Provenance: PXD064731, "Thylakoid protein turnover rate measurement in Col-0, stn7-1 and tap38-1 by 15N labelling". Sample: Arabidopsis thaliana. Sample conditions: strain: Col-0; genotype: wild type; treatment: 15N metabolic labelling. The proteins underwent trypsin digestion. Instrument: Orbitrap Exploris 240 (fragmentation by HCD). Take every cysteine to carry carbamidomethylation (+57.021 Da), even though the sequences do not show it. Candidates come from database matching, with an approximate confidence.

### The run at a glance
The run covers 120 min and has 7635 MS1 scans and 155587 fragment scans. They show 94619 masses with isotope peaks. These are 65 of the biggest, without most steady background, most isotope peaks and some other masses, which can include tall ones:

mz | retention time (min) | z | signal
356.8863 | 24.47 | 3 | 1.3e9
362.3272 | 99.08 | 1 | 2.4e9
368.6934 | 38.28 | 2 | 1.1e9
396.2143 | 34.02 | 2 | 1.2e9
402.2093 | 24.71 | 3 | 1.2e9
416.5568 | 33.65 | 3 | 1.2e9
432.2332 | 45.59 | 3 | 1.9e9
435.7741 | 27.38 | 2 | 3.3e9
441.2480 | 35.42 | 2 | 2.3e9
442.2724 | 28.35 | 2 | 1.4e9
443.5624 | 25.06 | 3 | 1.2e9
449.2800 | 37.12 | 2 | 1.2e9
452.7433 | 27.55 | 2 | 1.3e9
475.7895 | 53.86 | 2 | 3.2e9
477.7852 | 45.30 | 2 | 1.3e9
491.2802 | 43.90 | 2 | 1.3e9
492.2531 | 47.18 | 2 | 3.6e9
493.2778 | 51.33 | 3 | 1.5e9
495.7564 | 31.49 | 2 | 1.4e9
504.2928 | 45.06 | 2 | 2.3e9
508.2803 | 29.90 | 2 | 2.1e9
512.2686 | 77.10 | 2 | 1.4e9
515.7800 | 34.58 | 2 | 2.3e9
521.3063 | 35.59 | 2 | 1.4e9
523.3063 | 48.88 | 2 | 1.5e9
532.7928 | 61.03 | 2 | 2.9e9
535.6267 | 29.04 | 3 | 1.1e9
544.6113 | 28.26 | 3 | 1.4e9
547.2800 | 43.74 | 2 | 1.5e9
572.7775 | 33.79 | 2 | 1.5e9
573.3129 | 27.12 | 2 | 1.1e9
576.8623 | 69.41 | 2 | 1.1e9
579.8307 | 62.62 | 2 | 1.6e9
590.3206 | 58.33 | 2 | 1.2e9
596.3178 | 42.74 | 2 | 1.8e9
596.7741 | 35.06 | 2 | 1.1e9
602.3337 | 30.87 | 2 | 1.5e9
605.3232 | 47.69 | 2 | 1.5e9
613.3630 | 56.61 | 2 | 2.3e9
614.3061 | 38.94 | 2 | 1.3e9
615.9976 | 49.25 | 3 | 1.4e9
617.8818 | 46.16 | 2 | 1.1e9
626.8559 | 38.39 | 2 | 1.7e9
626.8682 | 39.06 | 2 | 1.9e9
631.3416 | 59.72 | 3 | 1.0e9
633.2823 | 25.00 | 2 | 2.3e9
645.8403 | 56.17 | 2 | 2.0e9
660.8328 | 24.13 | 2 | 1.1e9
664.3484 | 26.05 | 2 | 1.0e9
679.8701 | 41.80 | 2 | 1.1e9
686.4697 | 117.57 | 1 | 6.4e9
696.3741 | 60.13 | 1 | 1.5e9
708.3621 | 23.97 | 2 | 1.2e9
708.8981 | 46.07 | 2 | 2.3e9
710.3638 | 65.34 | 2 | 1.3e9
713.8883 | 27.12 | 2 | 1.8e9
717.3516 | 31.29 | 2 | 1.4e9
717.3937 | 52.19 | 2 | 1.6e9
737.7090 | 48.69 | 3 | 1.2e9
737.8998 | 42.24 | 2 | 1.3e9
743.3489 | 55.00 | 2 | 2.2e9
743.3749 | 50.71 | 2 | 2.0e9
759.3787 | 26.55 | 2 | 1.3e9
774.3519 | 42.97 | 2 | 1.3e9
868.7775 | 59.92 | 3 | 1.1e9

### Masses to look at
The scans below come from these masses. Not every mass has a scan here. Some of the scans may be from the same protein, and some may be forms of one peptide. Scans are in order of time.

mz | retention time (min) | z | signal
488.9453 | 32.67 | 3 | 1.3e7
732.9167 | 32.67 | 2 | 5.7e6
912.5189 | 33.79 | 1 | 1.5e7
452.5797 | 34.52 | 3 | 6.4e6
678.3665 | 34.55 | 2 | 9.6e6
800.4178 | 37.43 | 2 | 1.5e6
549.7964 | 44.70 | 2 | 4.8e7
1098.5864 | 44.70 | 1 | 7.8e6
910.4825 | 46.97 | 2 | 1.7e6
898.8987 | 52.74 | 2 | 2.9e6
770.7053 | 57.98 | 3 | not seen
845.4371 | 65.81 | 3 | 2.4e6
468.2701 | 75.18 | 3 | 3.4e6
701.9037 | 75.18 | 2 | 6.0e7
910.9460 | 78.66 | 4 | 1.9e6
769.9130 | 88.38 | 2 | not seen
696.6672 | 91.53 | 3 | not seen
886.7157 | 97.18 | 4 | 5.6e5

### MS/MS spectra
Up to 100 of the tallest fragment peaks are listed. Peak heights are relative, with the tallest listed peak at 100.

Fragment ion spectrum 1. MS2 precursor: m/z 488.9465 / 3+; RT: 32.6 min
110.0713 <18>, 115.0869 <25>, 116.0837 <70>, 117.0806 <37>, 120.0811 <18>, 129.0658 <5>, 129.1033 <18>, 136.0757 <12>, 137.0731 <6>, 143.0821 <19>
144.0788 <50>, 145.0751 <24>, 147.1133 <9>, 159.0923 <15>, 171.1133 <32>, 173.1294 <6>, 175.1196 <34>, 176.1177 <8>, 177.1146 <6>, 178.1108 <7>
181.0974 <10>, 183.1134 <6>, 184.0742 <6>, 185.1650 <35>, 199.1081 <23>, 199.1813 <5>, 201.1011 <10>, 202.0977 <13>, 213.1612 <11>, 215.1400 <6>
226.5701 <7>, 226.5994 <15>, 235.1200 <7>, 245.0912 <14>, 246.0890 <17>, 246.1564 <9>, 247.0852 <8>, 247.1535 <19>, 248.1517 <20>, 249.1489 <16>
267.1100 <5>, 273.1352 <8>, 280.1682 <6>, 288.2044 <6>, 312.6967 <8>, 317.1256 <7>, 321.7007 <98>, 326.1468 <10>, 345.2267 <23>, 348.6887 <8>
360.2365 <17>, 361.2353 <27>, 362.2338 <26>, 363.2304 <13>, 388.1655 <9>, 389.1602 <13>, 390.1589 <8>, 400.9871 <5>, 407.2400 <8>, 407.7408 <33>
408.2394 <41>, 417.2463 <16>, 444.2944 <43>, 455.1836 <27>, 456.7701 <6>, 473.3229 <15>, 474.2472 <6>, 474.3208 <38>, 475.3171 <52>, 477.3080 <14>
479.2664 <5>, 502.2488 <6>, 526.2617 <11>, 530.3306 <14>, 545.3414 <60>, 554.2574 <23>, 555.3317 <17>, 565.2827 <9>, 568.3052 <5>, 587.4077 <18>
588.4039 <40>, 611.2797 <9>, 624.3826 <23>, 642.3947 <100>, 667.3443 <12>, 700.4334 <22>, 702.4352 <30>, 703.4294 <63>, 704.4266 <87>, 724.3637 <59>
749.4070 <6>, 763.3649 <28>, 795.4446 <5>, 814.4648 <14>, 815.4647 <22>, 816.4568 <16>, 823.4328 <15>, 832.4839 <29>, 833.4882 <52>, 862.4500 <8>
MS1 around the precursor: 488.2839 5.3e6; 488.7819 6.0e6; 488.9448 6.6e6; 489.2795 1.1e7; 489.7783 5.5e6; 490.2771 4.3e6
First choice: STHEVLGVPTVVAR
Confidence in the match: secure
Source protein: At1g50450/F11F12_20 (At1g50450, Q94BZ0)
Ion assignments: y6 (642.39) | y6++ (321.70) | y5 (545.34) | b7 (724.36) | y4 (444.29) | y1 (175.12) | y7-H2O++ (362.23) | y3 (345.23) | b5 (554.26) | y6-H2O (624.38) | immonium H (110.07) | b8 (823.43) | b6 (667.34) | a5 (526.26) | b3 (326.15) | y2 (246.16) | y6-H2O++ (312.70)

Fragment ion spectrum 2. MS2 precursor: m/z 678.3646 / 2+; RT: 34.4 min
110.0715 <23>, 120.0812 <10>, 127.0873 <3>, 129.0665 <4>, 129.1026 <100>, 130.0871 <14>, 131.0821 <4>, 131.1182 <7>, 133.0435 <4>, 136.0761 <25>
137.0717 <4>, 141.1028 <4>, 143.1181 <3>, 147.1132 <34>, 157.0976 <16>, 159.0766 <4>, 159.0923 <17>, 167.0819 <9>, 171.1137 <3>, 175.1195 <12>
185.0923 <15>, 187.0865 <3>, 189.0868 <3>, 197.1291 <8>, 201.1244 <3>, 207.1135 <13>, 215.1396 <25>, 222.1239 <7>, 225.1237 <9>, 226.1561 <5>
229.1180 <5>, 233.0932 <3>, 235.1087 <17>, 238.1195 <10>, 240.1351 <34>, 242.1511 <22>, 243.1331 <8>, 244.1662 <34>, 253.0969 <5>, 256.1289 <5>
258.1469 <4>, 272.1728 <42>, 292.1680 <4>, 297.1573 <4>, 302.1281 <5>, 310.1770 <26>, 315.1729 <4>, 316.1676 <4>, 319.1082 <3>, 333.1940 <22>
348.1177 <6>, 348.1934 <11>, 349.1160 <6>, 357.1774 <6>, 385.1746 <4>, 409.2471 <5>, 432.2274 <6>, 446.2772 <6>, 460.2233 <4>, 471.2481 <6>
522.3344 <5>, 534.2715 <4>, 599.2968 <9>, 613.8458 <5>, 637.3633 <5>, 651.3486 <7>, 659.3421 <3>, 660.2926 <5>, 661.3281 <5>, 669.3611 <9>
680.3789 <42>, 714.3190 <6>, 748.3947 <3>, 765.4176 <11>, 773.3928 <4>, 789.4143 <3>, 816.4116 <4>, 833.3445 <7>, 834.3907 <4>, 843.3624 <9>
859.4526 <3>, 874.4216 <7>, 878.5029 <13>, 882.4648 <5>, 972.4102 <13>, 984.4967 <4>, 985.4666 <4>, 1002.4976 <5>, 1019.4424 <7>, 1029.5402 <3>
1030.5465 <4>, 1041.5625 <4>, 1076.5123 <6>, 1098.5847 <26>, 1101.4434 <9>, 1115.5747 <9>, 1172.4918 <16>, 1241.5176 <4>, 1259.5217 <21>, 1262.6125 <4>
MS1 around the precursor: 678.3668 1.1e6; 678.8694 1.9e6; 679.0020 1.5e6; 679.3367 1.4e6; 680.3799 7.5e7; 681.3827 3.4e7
First choice: EKGYLQDLVYK
Confidence in the match: secure
Source protein: Thylakoid lumenal 16.5 kDa protein, chloroplastic (At4g02530, O22773)
Ion assignments: y1-H2O (129.10) | b2-H2O (240.14) | y1 (147.11) | y9 (1098.58) | y2 (310.18) | immonium Y (136.08) | y1-NH3 (130.09) | y7 (878.50) | y6 (765.42) | prec-H2O++ (669.36) | int(LQD) (357.18) | y10++ (613.85) | y4 (522.33) | y5 (637.36) | y3 (409.25) | b4-H2O (460.22) | b2 (258.15) | y8 (1041.56) | b7 (834.39) | y2-H2O (292.17) | b3-H2O (297.16) | y6-NH3 (748.39) | b9-NH3 (1029.54)
Probably mixed in: EILGTCVSVGCTVDGKDPK, 3+, precursor 679.00. Ions: b2 (243.13) | y2 (244.17) | y6 (659.34) | b7 (773.39) | y8 (859.45) | y10 (1076.51) | y12 (1262.61)

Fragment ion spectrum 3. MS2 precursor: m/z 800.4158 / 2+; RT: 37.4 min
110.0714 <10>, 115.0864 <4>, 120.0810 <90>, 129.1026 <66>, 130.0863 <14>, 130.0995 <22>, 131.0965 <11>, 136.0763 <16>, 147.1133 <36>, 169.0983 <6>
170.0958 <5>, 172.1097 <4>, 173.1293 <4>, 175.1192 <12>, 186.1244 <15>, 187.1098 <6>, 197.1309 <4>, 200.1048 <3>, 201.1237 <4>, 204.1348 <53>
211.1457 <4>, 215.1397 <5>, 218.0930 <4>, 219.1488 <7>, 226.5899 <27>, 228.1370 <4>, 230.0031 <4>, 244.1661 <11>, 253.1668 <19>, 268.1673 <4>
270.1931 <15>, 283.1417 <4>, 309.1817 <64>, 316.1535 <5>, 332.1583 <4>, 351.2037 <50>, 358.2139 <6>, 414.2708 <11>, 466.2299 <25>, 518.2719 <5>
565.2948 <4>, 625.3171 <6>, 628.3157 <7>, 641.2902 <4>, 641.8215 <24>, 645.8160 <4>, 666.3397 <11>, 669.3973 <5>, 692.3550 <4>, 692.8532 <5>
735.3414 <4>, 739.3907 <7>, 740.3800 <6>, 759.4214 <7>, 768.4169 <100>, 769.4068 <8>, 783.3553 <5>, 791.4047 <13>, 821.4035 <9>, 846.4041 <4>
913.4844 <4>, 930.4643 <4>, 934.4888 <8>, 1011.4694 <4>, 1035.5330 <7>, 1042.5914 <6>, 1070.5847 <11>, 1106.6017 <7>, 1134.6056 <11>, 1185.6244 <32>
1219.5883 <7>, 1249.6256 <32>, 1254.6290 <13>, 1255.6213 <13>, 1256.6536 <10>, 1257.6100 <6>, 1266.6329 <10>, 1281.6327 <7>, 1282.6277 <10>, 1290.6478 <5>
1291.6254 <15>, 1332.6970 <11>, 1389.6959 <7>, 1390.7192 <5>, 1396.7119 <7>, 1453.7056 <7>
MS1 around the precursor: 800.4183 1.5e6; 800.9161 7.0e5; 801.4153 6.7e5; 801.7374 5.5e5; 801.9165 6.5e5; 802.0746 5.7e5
First choice: LRPYSGM(+15.99)ITVDFGK
Confidence in the match: secure
Source protein: At1g50450/F11F12_20 (At1g50450, Q94BZ0)
Ion assignments: prec-CH4SO++ (768.42) | immonium F (120.08) | y1-H2O (129.10) | y2 (204.13) | y3 (351.20) | y1 (147.11) | b11 (1249.63) | b11-CH4SO (1185.62) | y4 (466.23) | b2-NH3 (253.17) | immonium Y (136.08) | b2 (270.19) | y2-H2O (186.12) | y1-NH3 (130.09) | prec-H2O++ (791.40) | b12-CH4SO (1332.70) | y6 (666.34) | b10 (1134.61) | y12-CH4SO (1266.63) | b7 (821.40) | b8 (934.49) | b12 (1396.71) | b9 (1035.53) | a10 (1106.60) | b13 (1453.71) | y2-NH3 (187.11) | b11++ (625.32) | b9++ (518.27) | int(TVD) (316.15) | y5 (565.29)

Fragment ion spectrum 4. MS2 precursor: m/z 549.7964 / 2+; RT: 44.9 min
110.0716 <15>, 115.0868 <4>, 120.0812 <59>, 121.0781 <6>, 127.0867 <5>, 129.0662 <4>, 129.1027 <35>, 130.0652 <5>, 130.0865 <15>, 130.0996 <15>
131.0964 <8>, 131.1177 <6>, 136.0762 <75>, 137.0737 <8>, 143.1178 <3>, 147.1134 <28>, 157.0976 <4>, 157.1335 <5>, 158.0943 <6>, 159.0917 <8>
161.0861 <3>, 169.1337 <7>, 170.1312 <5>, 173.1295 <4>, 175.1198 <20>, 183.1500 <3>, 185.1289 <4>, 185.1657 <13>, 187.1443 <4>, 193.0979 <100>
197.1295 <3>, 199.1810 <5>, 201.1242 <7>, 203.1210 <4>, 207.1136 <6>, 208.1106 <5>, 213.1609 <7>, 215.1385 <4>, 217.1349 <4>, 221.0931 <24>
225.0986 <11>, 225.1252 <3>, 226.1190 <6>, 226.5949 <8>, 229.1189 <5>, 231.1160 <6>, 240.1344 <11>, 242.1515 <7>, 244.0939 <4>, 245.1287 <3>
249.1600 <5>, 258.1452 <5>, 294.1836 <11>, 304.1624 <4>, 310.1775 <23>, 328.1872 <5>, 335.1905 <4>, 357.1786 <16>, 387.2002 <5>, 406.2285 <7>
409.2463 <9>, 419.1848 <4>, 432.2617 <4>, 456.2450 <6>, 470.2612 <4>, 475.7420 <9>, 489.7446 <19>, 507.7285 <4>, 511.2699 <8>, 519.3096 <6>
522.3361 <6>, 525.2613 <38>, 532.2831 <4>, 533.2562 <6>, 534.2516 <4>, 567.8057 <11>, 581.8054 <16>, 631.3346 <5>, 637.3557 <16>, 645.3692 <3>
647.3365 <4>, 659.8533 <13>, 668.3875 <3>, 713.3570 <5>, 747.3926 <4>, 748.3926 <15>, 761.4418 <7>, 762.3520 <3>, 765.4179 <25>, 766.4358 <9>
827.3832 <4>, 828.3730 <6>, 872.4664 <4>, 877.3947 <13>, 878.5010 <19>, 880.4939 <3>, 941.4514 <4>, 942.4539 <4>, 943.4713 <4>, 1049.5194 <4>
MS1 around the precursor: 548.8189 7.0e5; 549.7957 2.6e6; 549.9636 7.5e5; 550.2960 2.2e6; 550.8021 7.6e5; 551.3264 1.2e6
Against scan 2, the neutral mass is about 257.14 Da lighter. Recurring here: that scan's y1, y2, y3, y4, y5, y6 and y7.
First choice: GYLQDLVYK
Confidence in the match: secure
Source protein: Thylakoid lumenal 16.5 kDa protein, chloroplastic (At4g02530, O22773)
Ion assignments: a2 (193.10) | immonium Y (136.08) | y1-H2O (129.10) | y1 (147.11) | y6 (765.42) | b2 (221.09) | y2 (310.18) | y7 (878.50) | int(LQD) (357.18) | y5 (637.36) | y1-NH3 (130.09) | y6-NH3 (748.39) | y3 (409.25) | y4 (522.34) | int(QDLV) (456.25) | int(DLV) (328.19) | int(LQDL) (470.26)

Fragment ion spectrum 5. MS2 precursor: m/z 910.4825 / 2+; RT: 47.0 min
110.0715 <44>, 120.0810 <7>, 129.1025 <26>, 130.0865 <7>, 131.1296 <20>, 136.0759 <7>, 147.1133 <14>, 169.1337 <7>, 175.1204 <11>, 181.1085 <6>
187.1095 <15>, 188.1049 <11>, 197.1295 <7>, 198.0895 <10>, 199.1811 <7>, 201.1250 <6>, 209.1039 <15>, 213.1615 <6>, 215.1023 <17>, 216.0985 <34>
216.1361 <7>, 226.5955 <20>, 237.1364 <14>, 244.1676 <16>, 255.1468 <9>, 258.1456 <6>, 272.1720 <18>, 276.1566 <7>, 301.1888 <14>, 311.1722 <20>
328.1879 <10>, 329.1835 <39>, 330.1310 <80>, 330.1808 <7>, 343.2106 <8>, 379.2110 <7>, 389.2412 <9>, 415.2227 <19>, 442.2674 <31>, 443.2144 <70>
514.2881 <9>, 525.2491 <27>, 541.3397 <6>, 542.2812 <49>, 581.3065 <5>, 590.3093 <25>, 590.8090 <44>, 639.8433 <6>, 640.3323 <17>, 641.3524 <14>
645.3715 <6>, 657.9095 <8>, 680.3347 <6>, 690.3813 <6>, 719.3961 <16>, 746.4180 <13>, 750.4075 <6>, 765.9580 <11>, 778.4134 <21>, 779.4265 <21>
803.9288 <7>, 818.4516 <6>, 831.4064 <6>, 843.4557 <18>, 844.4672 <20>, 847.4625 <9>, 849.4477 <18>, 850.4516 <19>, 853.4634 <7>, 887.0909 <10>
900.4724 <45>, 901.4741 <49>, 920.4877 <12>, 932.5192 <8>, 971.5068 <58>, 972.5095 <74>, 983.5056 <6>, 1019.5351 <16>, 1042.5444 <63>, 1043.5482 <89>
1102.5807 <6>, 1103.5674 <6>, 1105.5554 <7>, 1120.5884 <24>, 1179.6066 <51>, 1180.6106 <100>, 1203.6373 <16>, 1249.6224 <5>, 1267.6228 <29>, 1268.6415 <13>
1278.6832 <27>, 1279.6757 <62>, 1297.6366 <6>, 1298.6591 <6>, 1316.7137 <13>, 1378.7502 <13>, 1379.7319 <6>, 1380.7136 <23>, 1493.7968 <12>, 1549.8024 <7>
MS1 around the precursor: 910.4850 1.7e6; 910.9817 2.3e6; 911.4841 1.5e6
First choice: DVDLVVHAAGPFQQAPR
Confidence in the match: secure
Source protein: At1g50450/F11F12_20 (At1g50450, Q94BZ0)
Ion assignments: b3 (330.13) | b4 (443.21) | y10 (1042.54) | y9 (971.51) | y11 (1179.61) | b5 (542.28) | prec-H2O++ (901.47) | y8 (900.47) | immonium H (110.07) | y12 (1278.68) | y11++ (590.31) | b7 (778.41) | b8 13C (850.45) | a4 (415.22) | y2 (272.17) | b8 (849.45) | y7 (843.46) | b2 (215.10) | b12-H2O (1203.64) | a2 (187.11) | b6 (641.35) | b9 (920.49) | y1 (175.12) | int(VDL) (328.19) | a5 (514.29) | y2-NH3 (255.15) | y3 (343.21) | immonium F (120.08) | int(VHAA) (379.21) | y12++ (639.84)

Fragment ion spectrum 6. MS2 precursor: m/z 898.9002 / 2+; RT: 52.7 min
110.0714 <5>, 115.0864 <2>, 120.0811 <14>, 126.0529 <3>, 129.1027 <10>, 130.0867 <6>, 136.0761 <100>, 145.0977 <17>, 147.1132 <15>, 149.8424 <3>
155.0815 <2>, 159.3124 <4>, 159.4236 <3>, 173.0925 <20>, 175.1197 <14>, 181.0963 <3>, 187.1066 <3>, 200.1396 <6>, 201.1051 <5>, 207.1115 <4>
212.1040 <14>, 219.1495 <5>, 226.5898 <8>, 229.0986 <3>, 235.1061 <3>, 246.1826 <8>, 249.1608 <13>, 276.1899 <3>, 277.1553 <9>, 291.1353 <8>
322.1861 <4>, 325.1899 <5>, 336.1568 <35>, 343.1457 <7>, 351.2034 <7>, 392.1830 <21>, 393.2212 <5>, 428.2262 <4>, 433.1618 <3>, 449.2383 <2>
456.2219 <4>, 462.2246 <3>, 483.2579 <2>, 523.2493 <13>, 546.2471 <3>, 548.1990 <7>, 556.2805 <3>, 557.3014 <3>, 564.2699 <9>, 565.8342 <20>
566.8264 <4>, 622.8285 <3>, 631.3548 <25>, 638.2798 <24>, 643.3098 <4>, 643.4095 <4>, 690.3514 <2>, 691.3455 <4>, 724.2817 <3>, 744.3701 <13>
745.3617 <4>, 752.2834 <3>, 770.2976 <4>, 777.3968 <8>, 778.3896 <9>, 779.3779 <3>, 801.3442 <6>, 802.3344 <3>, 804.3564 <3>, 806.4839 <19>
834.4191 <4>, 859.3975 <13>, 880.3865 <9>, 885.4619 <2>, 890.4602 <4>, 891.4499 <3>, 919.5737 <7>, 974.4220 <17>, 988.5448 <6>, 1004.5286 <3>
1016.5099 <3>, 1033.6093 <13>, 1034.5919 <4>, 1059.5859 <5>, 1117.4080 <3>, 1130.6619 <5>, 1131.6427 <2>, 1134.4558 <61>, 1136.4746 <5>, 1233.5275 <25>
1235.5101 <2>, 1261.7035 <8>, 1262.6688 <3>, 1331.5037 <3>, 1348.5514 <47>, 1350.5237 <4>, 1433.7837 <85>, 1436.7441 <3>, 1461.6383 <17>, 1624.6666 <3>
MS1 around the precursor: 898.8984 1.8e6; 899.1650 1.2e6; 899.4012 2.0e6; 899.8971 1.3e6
First choice: TAYLDVCDDTSYAFR
Confidence in the match: secure
Source protein: At1g50450/F11F12_20 (At1g50450, Q94BZ0)
Ion assignments: immonium Y (136.08) | y9 (1134.46) | y11 (1348.55) | b3 (336.16) | y10 (1233.53) | int(YLD) (392.18) | b2 (173.09) | y8 (974.42) | y12 (1461.64) | a2 (145.10) | y1 (175.12) | immonium F (120.08) | y6 (744.37) | y7 (859.40) | int(YL-CO) (249.16) | b5 (564.27) | int(YL) (277.16) | y3 (393.22) | b10-H2O (1136.47) | y2 (322.19) | int(AY-CO) (207.11) | y4 (556.28) | int(AY) (235.11) | b4 (449.24) | b2-H2O (155.08)

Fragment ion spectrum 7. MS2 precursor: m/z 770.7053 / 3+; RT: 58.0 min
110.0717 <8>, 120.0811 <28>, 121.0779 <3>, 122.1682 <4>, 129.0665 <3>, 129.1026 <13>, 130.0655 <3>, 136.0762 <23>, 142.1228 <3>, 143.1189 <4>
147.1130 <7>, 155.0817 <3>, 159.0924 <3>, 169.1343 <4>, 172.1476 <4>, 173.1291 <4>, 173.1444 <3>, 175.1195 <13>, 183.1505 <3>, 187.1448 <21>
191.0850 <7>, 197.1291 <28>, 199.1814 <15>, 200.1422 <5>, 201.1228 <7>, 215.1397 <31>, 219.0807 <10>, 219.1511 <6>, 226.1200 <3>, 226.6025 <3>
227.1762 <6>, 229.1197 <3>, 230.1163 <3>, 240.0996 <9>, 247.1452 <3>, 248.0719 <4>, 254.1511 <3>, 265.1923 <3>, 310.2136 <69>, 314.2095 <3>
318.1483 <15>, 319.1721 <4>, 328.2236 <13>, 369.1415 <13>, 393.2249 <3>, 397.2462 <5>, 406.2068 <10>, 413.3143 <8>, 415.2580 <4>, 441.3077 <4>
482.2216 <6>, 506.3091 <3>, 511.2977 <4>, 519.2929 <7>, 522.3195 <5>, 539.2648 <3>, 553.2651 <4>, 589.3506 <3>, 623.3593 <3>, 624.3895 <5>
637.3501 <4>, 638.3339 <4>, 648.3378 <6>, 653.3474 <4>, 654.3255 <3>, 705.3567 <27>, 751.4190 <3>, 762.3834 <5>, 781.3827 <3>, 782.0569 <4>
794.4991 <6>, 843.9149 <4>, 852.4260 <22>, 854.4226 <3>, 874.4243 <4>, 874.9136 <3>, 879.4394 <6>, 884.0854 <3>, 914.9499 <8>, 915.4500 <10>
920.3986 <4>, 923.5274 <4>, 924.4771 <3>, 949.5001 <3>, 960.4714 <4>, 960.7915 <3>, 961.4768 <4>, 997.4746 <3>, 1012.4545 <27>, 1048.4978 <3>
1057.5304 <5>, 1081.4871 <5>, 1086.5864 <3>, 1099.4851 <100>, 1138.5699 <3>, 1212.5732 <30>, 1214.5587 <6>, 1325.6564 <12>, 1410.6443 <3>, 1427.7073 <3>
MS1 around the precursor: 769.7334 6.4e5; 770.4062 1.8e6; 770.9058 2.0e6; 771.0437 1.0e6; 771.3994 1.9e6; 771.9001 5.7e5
First choice: (-17.03)-QQELAAYFTHCNLQTPHLR
Confidence in the match: secure
Source protein: Coatomer subunit alpha-1 (At1g62020, Q94A40)
Ion assignments: immonium F (120.08) | immonium Y (136.08) | b3 (369.14) | y1 (175.12) | y15++ 13C (915.45) | b2 (240.10) | immonium H (110.07) | y15++ (914.95) | b4 (482.22) | y14++ (879.44) | y4 (522.32) | y12++ (762.38) | b5 (553.27) | y13++ (843.91) | y10++ (638.33) | y5 (623.36) | y9 (1138.57) | y6 (751.42)

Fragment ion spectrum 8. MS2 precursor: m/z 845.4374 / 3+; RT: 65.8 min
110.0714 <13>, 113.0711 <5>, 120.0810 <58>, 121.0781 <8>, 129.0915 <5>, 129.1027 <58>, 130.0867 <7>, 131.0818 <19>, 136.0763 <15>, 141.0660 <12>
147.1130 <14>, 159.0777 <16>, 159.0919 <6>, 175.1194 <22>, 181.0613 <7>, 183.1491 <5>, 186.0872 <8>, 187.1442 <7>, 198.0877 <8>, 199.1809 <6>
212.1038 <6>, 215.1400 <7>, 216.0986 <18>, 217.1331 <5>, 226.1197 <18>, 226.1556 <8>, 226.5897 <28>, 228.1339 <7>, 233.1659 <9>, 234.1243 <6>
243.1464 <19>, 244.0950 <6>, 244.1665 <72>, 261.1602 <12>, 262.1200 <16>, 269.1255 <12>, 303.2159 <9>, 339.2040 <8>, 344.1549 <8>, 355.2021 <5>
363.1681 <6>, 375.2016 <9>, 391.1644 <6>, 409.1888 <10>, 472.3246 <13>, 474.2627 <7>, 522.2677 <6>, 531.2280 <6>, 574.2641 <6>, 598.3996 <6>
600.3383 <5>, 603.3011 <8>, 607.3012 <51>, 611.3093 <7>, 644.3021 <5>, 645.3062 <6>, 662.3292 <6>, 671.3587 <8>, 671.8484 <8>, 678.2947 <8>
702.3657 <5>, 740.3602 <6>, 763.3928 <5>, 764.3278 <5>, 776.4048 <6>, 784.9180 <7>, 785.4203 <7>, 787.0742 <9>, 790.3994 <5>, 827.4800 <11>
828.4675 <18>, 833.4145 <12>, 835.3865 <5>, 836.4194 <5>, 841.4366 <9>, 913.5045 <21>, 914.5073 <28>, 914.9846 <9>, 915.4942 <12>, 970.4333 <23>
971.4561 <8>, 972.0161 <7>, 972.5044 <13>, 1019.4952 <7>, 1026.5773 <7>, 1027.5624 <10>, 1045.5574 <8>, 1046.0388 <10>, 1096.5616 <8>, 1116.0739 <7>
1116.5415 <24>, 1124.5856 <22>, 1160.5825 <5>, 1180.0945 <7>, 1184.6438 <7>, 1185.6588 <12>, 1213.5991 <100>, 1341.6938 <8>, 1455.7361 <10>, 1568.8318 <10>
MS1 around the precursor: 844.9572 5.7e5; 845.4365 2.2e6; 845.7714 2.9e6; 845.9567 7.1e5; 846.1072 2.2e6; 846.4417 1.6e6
First choice: ASQGTFNFILNKPPWMVETEPK
Confidence in the match: secure
Source protein: At1g50450/F11F12_20 (At1g50450, Q94BZ0)
Ion assignments: y10 (1213.60) | y2 (244.17) | immonium F (120.08) | y1-H2O (129.10) | y10++ (607.30) | y9 (1116.54) | y19++ (1124.59) | int(NK) (243.15) | a2 (131.08) | int(SQ) (216.10) | int(FN) (262.12) | b2 (159.08) | y1 (147.11) | int(FI) (261.16) | y7 (833.41) | b3-H2O (269.13) | y15++ 13C (915.49) | b2-H2O (141.07) | y12 (1455.74) | int(FNF) (409.19) | y13 (1568.83) | int(NFI) (375.20) | y15++ (914.98) | int(FI-CO) (233.17) | y5 (603.30) | y11 (1341.69) | b4 (344.15) | int(SQ-H2O) (198.09) | y17++ (1045.56) | y11++ (671.36) | int(QG) (186.09) | y2-H2O (226.16) | y8 (1019.50) | y13++ 13C (785.42) | y19-NH3++ (1116.07) | y4 (474.26) | y13++ (784.92) | y16++ (972.02) | int(LN) (228.13) | y20-NH3++ (1180.09) | y1-NH3 (130.09) | int(TFN) (363.17) | int(FN-CO) (234.12) | y13-NH3++ (776.40) | b6-H2O (574.26) | immonium W (159.09) | y6 (702.37) | y3-H2O (355.20) | b8-H2O (835.39)

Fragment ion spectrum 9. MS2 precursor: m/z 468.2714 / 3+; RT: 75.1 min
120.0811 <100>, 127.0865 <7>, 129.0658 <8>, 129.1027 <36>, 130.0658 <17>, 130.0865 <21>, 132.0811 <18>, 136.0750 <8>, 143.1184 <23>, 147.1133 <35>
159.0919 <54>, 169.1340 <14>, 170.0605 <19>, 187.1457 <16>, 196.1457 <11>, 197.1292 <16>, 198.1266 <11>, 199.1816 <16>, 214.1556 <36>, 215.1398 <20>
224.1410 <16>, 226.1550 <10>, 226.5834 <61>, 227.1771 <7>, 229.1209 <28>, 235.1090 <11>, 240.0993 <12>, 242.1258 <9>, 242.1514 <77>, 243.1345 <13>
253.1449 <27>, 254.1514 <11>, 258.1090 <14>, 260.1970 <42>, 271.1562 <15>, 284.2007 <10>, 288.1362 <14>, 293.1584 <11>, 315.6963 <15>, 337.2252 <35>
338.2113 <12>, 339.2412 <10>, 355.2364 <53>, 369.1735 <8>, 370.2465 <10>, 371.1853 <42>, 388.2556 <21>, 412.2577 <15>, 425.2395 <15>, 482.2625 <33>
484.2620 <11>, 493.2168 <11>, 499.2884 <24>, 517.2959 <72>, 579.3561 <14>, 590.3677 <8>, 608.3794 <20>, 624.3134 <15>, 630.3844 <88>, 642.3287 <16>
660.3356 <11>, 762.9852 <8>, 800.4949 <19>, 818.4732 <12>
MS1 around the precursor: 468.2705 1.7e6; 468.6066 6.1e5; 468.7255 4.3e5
First choice: WTTLTGLLEQLK
Confidence in the match: secure
Source protein: Thylakoid lumenal 16.5 kDa protein, chloroplastic (At4g02530, O22773)
Ion assignments: y5 (630.38) | y4 (517.30) | immonium W (159.09) | y2 (260.20) | y1-H2O (129.10) | y1 (147.11) | y4-H2O (499.29) | y1-NH3 (130.09) | y3 (388.26) | y7 (800.49) | b6-H2O (642.33) | y5++ (315.70) | b2 (288.14) | b4-H2O (484.26) | b6 (660.34) | y3-H2O (370.25)

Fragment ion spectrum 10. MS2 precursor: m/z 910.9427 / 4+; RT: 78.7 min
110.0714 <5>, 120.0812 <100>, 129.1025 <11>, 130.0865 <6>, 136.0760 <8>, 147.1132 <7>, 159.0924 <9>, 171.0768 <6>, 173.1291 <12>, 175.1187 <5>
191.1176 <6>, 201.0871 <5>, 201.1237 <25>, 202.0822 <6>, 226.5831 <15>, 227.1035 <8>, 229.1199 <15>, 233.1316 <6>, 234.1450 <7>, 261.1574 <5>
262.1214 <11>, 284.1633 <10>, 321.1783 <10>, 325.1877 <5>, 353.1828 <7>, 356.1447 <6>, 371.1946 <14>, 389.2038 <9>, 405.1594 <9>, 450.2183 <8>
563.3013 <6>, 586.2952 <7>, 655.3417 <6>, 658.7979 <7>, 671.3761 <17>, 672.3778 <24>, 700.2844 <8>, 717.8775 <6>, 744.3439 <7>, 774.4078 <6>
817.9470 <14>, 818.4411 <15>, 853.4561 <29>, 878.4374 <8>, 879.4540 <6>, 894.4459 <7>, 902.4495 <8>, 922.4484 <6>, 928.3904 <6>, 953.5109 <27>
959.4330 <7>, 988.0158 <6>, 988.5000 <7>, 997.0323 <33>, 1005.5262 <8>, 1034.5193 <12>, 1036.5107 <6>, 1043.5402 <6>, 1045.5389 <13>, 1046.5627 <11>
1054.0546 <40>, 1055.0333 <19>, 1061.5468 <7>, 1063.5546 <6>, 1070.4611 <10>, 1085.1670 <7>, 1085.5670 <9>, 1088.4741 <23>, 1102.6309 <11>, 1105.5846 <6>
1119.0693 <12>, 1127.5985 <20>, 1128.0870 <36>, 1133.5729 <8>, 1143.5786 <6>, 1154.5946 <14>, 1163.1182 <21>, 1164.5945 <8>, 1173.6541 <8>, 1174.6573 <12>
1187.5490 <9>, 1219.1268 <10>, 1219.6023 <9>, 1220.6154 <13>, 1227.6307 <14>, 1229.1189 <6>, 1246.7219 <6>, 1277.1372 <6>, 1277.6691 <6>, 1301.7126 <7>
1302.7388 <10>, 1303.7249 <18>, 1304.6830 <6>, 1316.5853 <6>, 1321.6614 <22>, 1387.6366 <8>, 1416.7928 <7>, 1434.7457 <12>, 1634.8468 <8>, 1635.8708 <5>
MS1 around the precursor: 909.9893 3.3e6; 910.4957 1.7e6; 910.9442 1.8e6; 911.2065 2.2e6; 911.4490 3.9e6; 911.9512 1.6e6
First choice: LSTSPEENTEVEAFNSSLASLITSVNKNDIESSK
Confidence in the match: probable
Source protein: Thylakoid lumenal 16.5 kDa protein, chloroplastic (At4g02530, O22773)
Ion assignments: immonium F (120.08) | y20++ (1054.05) | y19++ (997.03) | y16++ (853.46) | y18++ (953.51) | b2 (201.12) | b10 (1088.47) | y12 (1321.66) | y22++ (1163.12) | y21++ (1127.60) | y15++ 13C (818.44) | int(EV) (229.12) | y22-NH3++ (1154.59) | y15++ (817.95) | b4-H2O (371.19) | y23++ (1227.63) | y20-NH3++ (1045.54) | y11 (1220.62) | a2 (173.13) | y21-NH3++ (1119.07) | y13 (1434.75) | y9 (1034.52) | y1-H2O (129.10) | int(FN) (262.12) | b3-H2O (284.16) | y3 (321.18) | b10-H2O (1070.46) | y23-NH3++ (1219.13) | b4 (389.20) | b11 (1187.55) | y4 (450.22) | y15 (1634.85) | int(PEENTE) (700.28) | b13 (1387.64) | int(PE) (227.10) | y8-H2O (902.45) | y10 (1133.57) | y1 (147.11) | y2 (234.15) | b7 (744.34) | y19-NH3++ (988.50) | b9 (959.43) | y19-H2O++ (988.02) | b12 (1316.59) | int(NS) (202.08) | y24++ (1277.14) | y5 (563.30) | y13++ (717.88) | y14++ (774.41) | y1-NH3 (130.09) | int(PEE) (356.14) | int(EA) (201.09)

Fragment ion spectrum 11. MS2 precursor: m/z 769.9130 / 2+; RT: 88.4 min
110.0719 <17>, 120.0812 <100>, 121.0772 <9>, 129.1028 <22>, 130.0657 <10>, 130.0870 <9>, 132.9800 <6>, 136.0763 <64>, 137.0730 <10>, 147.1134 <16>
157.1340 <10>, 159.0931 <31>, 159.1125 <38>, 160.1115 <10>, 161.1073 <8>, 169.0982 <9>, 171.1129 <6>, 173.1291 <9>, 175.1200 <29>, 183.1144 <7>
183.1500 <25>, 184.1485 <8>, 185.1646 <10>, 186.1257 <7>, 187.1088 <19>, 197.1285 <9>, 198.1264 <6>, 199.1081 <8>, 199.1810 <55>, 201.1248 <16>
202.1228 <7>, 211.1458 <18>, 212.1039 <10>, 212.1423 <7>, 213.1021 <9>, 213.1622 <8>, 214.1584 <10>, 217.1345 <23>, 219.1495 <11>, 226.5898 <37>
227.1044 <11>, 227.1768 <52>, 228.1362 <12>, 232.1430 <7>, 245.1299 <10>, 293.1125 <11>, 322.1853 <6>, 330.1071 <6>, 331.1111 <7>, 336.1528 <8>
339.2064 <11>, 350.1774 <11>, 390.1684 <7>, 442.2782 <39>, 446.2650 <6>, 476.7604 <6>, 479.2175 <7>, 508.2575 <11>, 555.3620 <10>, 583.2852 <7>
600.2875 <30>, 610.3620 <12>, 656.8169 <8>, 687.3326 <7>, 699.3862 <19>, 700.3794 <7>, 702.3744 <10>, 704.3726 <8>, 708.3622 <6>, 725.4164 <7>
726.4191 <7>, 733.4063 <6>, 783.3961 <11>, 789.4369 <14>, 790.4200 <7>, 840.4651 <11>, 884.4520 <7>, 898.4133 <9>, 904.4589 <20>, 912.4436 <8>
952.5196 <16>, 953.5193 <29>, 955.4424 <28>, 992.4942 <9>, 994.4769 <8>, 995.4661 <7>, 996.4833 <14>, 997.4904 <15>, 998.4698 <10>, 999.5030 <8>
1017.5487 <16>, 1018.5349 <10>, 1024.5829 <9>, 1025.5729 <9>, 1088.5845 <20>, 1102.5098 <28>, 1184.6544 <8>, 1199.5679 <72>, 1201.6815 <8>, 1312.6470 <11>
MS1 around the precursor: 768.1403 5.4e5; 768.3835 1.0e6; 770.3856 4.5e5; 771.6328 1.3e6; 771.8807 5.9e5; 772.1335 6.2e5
First choice: LILPFGDQFWFR
Confidence in the match: secure
Source protein: Delta(24)-sterol reductase (DIM, Q39085)
Ion assignments: immonium F (120.08) | y9 (1199.57) | a2 (199.18) | b2 (227.18) | immonium W (159.09) | y9++ (600.29) | y1 (175.12) | y7 (955.44) | y8 (1102.51) | y5 (783.40) | y10 (1312.65) | y3 (508.26) | y6 (898.41) | y10++ (656.82) | y11-H2O++ (704.37) | y2 (322.19)

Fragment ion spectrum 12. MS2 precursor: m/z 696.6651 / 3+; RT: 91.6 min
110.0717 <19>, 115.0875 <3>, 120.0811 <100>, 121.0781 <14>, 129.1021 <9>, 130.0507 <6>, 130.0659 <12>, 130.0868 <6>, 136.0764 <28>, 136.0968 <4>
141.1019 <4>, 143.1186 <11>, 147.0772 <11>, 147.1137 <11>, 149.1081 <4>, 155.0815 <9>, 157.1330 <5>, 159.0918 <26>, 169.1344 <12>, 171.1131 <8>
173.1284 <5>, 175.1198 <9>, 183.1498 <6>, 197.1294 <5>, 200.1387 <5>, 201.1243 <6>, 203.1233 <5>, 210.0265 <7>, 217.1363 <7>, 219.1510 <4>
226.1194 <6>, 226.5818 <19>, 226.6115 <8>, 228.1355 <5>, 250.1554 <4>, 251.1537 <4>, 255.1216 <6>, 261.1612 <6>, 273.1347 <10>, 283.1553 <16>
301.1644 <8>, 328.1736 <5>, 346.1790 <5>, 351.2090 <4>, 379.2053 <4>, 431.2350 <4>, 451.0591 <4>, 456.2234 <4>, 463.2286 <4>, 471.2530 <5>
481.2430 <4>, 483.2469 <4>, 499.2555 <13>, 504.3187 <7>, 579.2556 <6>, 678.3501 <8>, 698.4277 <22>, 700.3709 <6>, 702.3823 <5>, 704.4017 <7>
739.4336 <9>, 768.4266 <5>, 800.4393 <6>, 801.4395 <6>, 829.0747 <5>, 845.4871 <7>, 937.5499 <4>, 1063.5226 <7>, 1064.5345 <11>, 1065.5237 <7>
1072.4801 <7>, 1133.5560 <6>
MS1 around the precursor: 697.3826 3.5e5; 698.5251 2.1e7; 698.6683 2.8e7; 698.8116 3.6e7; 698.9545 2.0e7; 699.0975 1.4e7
First choice: unknown

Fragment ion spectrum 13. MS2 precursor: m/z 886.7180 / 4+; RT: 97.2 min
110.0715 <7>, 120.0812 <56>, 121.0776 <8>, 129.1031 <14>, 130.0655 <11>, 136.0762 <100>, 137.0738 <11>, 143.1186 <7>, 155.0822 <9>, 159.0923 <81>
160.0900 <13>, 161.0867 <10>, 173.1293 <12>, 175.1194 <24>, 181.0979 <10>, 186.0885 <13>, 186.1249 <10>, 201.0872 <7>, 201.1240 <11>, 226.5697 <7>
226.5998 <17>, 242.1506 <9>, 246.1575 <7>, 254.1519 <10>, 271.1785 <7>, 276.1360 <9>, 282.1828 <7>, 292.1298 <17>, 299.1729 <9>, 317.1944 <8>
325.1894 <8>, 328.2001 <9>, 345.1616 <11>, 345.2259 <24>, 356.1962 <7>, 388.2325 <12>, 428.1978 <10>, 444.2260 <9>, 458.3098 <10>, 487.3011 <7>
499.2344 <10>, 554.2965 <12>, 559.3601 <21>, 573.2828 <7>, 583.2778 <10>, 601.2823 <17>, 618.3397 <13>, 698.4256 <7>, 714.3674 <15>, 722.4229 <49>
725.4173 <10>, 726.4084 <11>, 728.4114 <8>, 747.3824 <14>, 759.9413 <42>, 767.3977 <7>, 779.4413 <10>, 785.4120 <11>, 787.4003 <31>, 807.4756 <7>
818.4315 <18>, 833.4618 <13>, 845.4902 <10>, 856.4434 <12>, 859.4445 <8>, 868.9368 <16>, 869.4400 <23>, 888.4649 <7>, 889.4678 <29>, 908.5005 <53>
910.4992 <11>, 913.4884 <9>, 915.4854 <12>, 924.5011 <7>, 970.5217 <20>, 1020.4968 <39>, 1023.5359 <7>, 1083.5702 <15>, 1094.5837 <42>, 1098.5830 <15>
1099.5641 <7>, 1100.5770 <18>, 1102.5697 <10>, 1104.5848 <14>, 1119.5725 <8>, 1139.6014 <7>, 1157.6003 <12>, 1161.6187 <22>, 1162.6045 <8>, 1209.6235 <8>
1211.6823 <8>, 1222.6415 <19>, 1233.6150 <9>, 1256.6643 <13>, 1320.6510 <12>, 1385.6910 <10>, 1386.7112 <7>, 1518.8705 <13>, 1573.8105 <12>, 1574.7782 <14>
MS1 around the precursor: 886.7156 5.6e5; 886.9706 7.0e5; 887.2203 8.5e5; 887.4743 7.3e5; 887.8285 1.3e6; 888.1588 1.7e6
First choice: SLEAEAIAANIPALTTAGIYPGVSNVMAAEMVAAAR
Confidence in the match: secure
Source protein: At1g50450/F11F12_20 (At1g50450, Q94BZ0)
Ion assignments: immonium Y (136.08) | y10 (1020.50) | y16++ (787.40) | y9 (889.47) | y1 (175.12) | y17++ 13C (869.44) | y25-NH3++ (1222.64) | y8 (818.43) | b6 (601.28) | y17++ (868.94) | b11 (1083.57) | b7 (714.37) | y7 (747.38) | y6 (618.34) | a2 (173.13) | int(PGVSNV) (554.30) | b9 (856.44) | y13 (1320.65) | y4 (388.23) | y16 (1573.81) | b8 (785.41) | int(NVM) (345.16) | b2 (201.12) | b6-H2O (583.28) | int(PGV) (254.15) | y12 (1233.62) | int(ANI) (299.17) | int(AGI) (242.15) | y11 (1119.57) | b12-H2O (1162.60) | int(NIP) (325.19) | y3 (317.19) | y2 (246.16) | y5 (487.30) | int(IPA) (282.18) | b8-H2O (767.40)

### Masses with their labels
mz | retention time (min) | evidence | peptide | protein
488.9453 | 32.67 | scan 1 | STHEVLGVPTVVAR | At1g50450/F11F12_20 (Q94BZ0)
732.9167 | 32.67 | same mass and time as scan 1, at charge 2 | STHEVLGVPTVVAR | At1g50450/F11F12_20 (Q94BZ0)
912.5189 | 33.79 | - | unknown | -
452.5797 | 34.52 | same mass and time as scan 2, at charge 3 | EKGYLQDLVYK | At4g02530
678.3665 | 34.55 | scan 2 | EKGYLQDLVYK | At4g02530
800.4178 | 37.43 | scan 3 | LRPYSGM(+15.99)ITVDFGK | At1g50450/F11F12_20 (Q94BZ0)
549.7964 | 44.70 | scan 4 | GYLQDLVYK | At4g02530
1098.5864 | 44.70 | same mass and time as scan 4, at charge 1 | GYLQDLVYK | At4g02530
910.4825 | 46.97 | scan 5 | DVDLVVHAAGPFQQAPR | At1g50450/F11F12_20 (Q94BZ0)
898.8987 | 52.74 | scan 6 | TAYLDVCDDTSYAFR | At1g50450/F11F12_20 (Q94BZ0)
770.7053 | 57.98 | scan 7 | (-17.03)-QQELAAYFTHCNLQTPHLR | At1g62020
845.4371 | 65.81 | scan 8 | ASQGTFNFILNKPPWMVETEPK | At1g50450/F11F12_20 (Q94BZ0)
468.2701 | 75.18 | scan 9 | WTTLTGLLEQLK | At4g02530
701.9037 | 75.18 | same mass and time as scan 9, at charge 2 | WTTLTGLLEQLK | At4g02530
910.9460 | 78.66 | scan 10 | LSTSPEENTEVEAFNSSLASLITSVNKNDIESSK | At4g02530
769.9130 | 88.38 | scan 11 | LILPFGDQFWFR | DIM
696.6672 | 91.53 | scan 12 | unknown | -
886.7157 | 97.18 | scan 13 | SLEAEAIAANIPALTTAGIYPGVSNVMAAEMVAAAR | At1g50450/F11F12_20 (Q94BZ0)

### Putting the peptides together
- Scans 1, 3, 5, 6, 8 and 13: 6 peptides of At1g50450/F11F12_20 (At1g50450, Q94BZ0). These scans cover residues 107-123, 135-149, 152-187, 236-249, 266-279 and 399-420 of its 428 residues.
- Scans 2, 4, 9 and 10: 4 peptides of Thylakoid lumenal 16.5 kDa protein, chloroplastic (At4g02530, O22773). These scans cover residues 108-118, 157-190 and 203-214 of its 216 residues.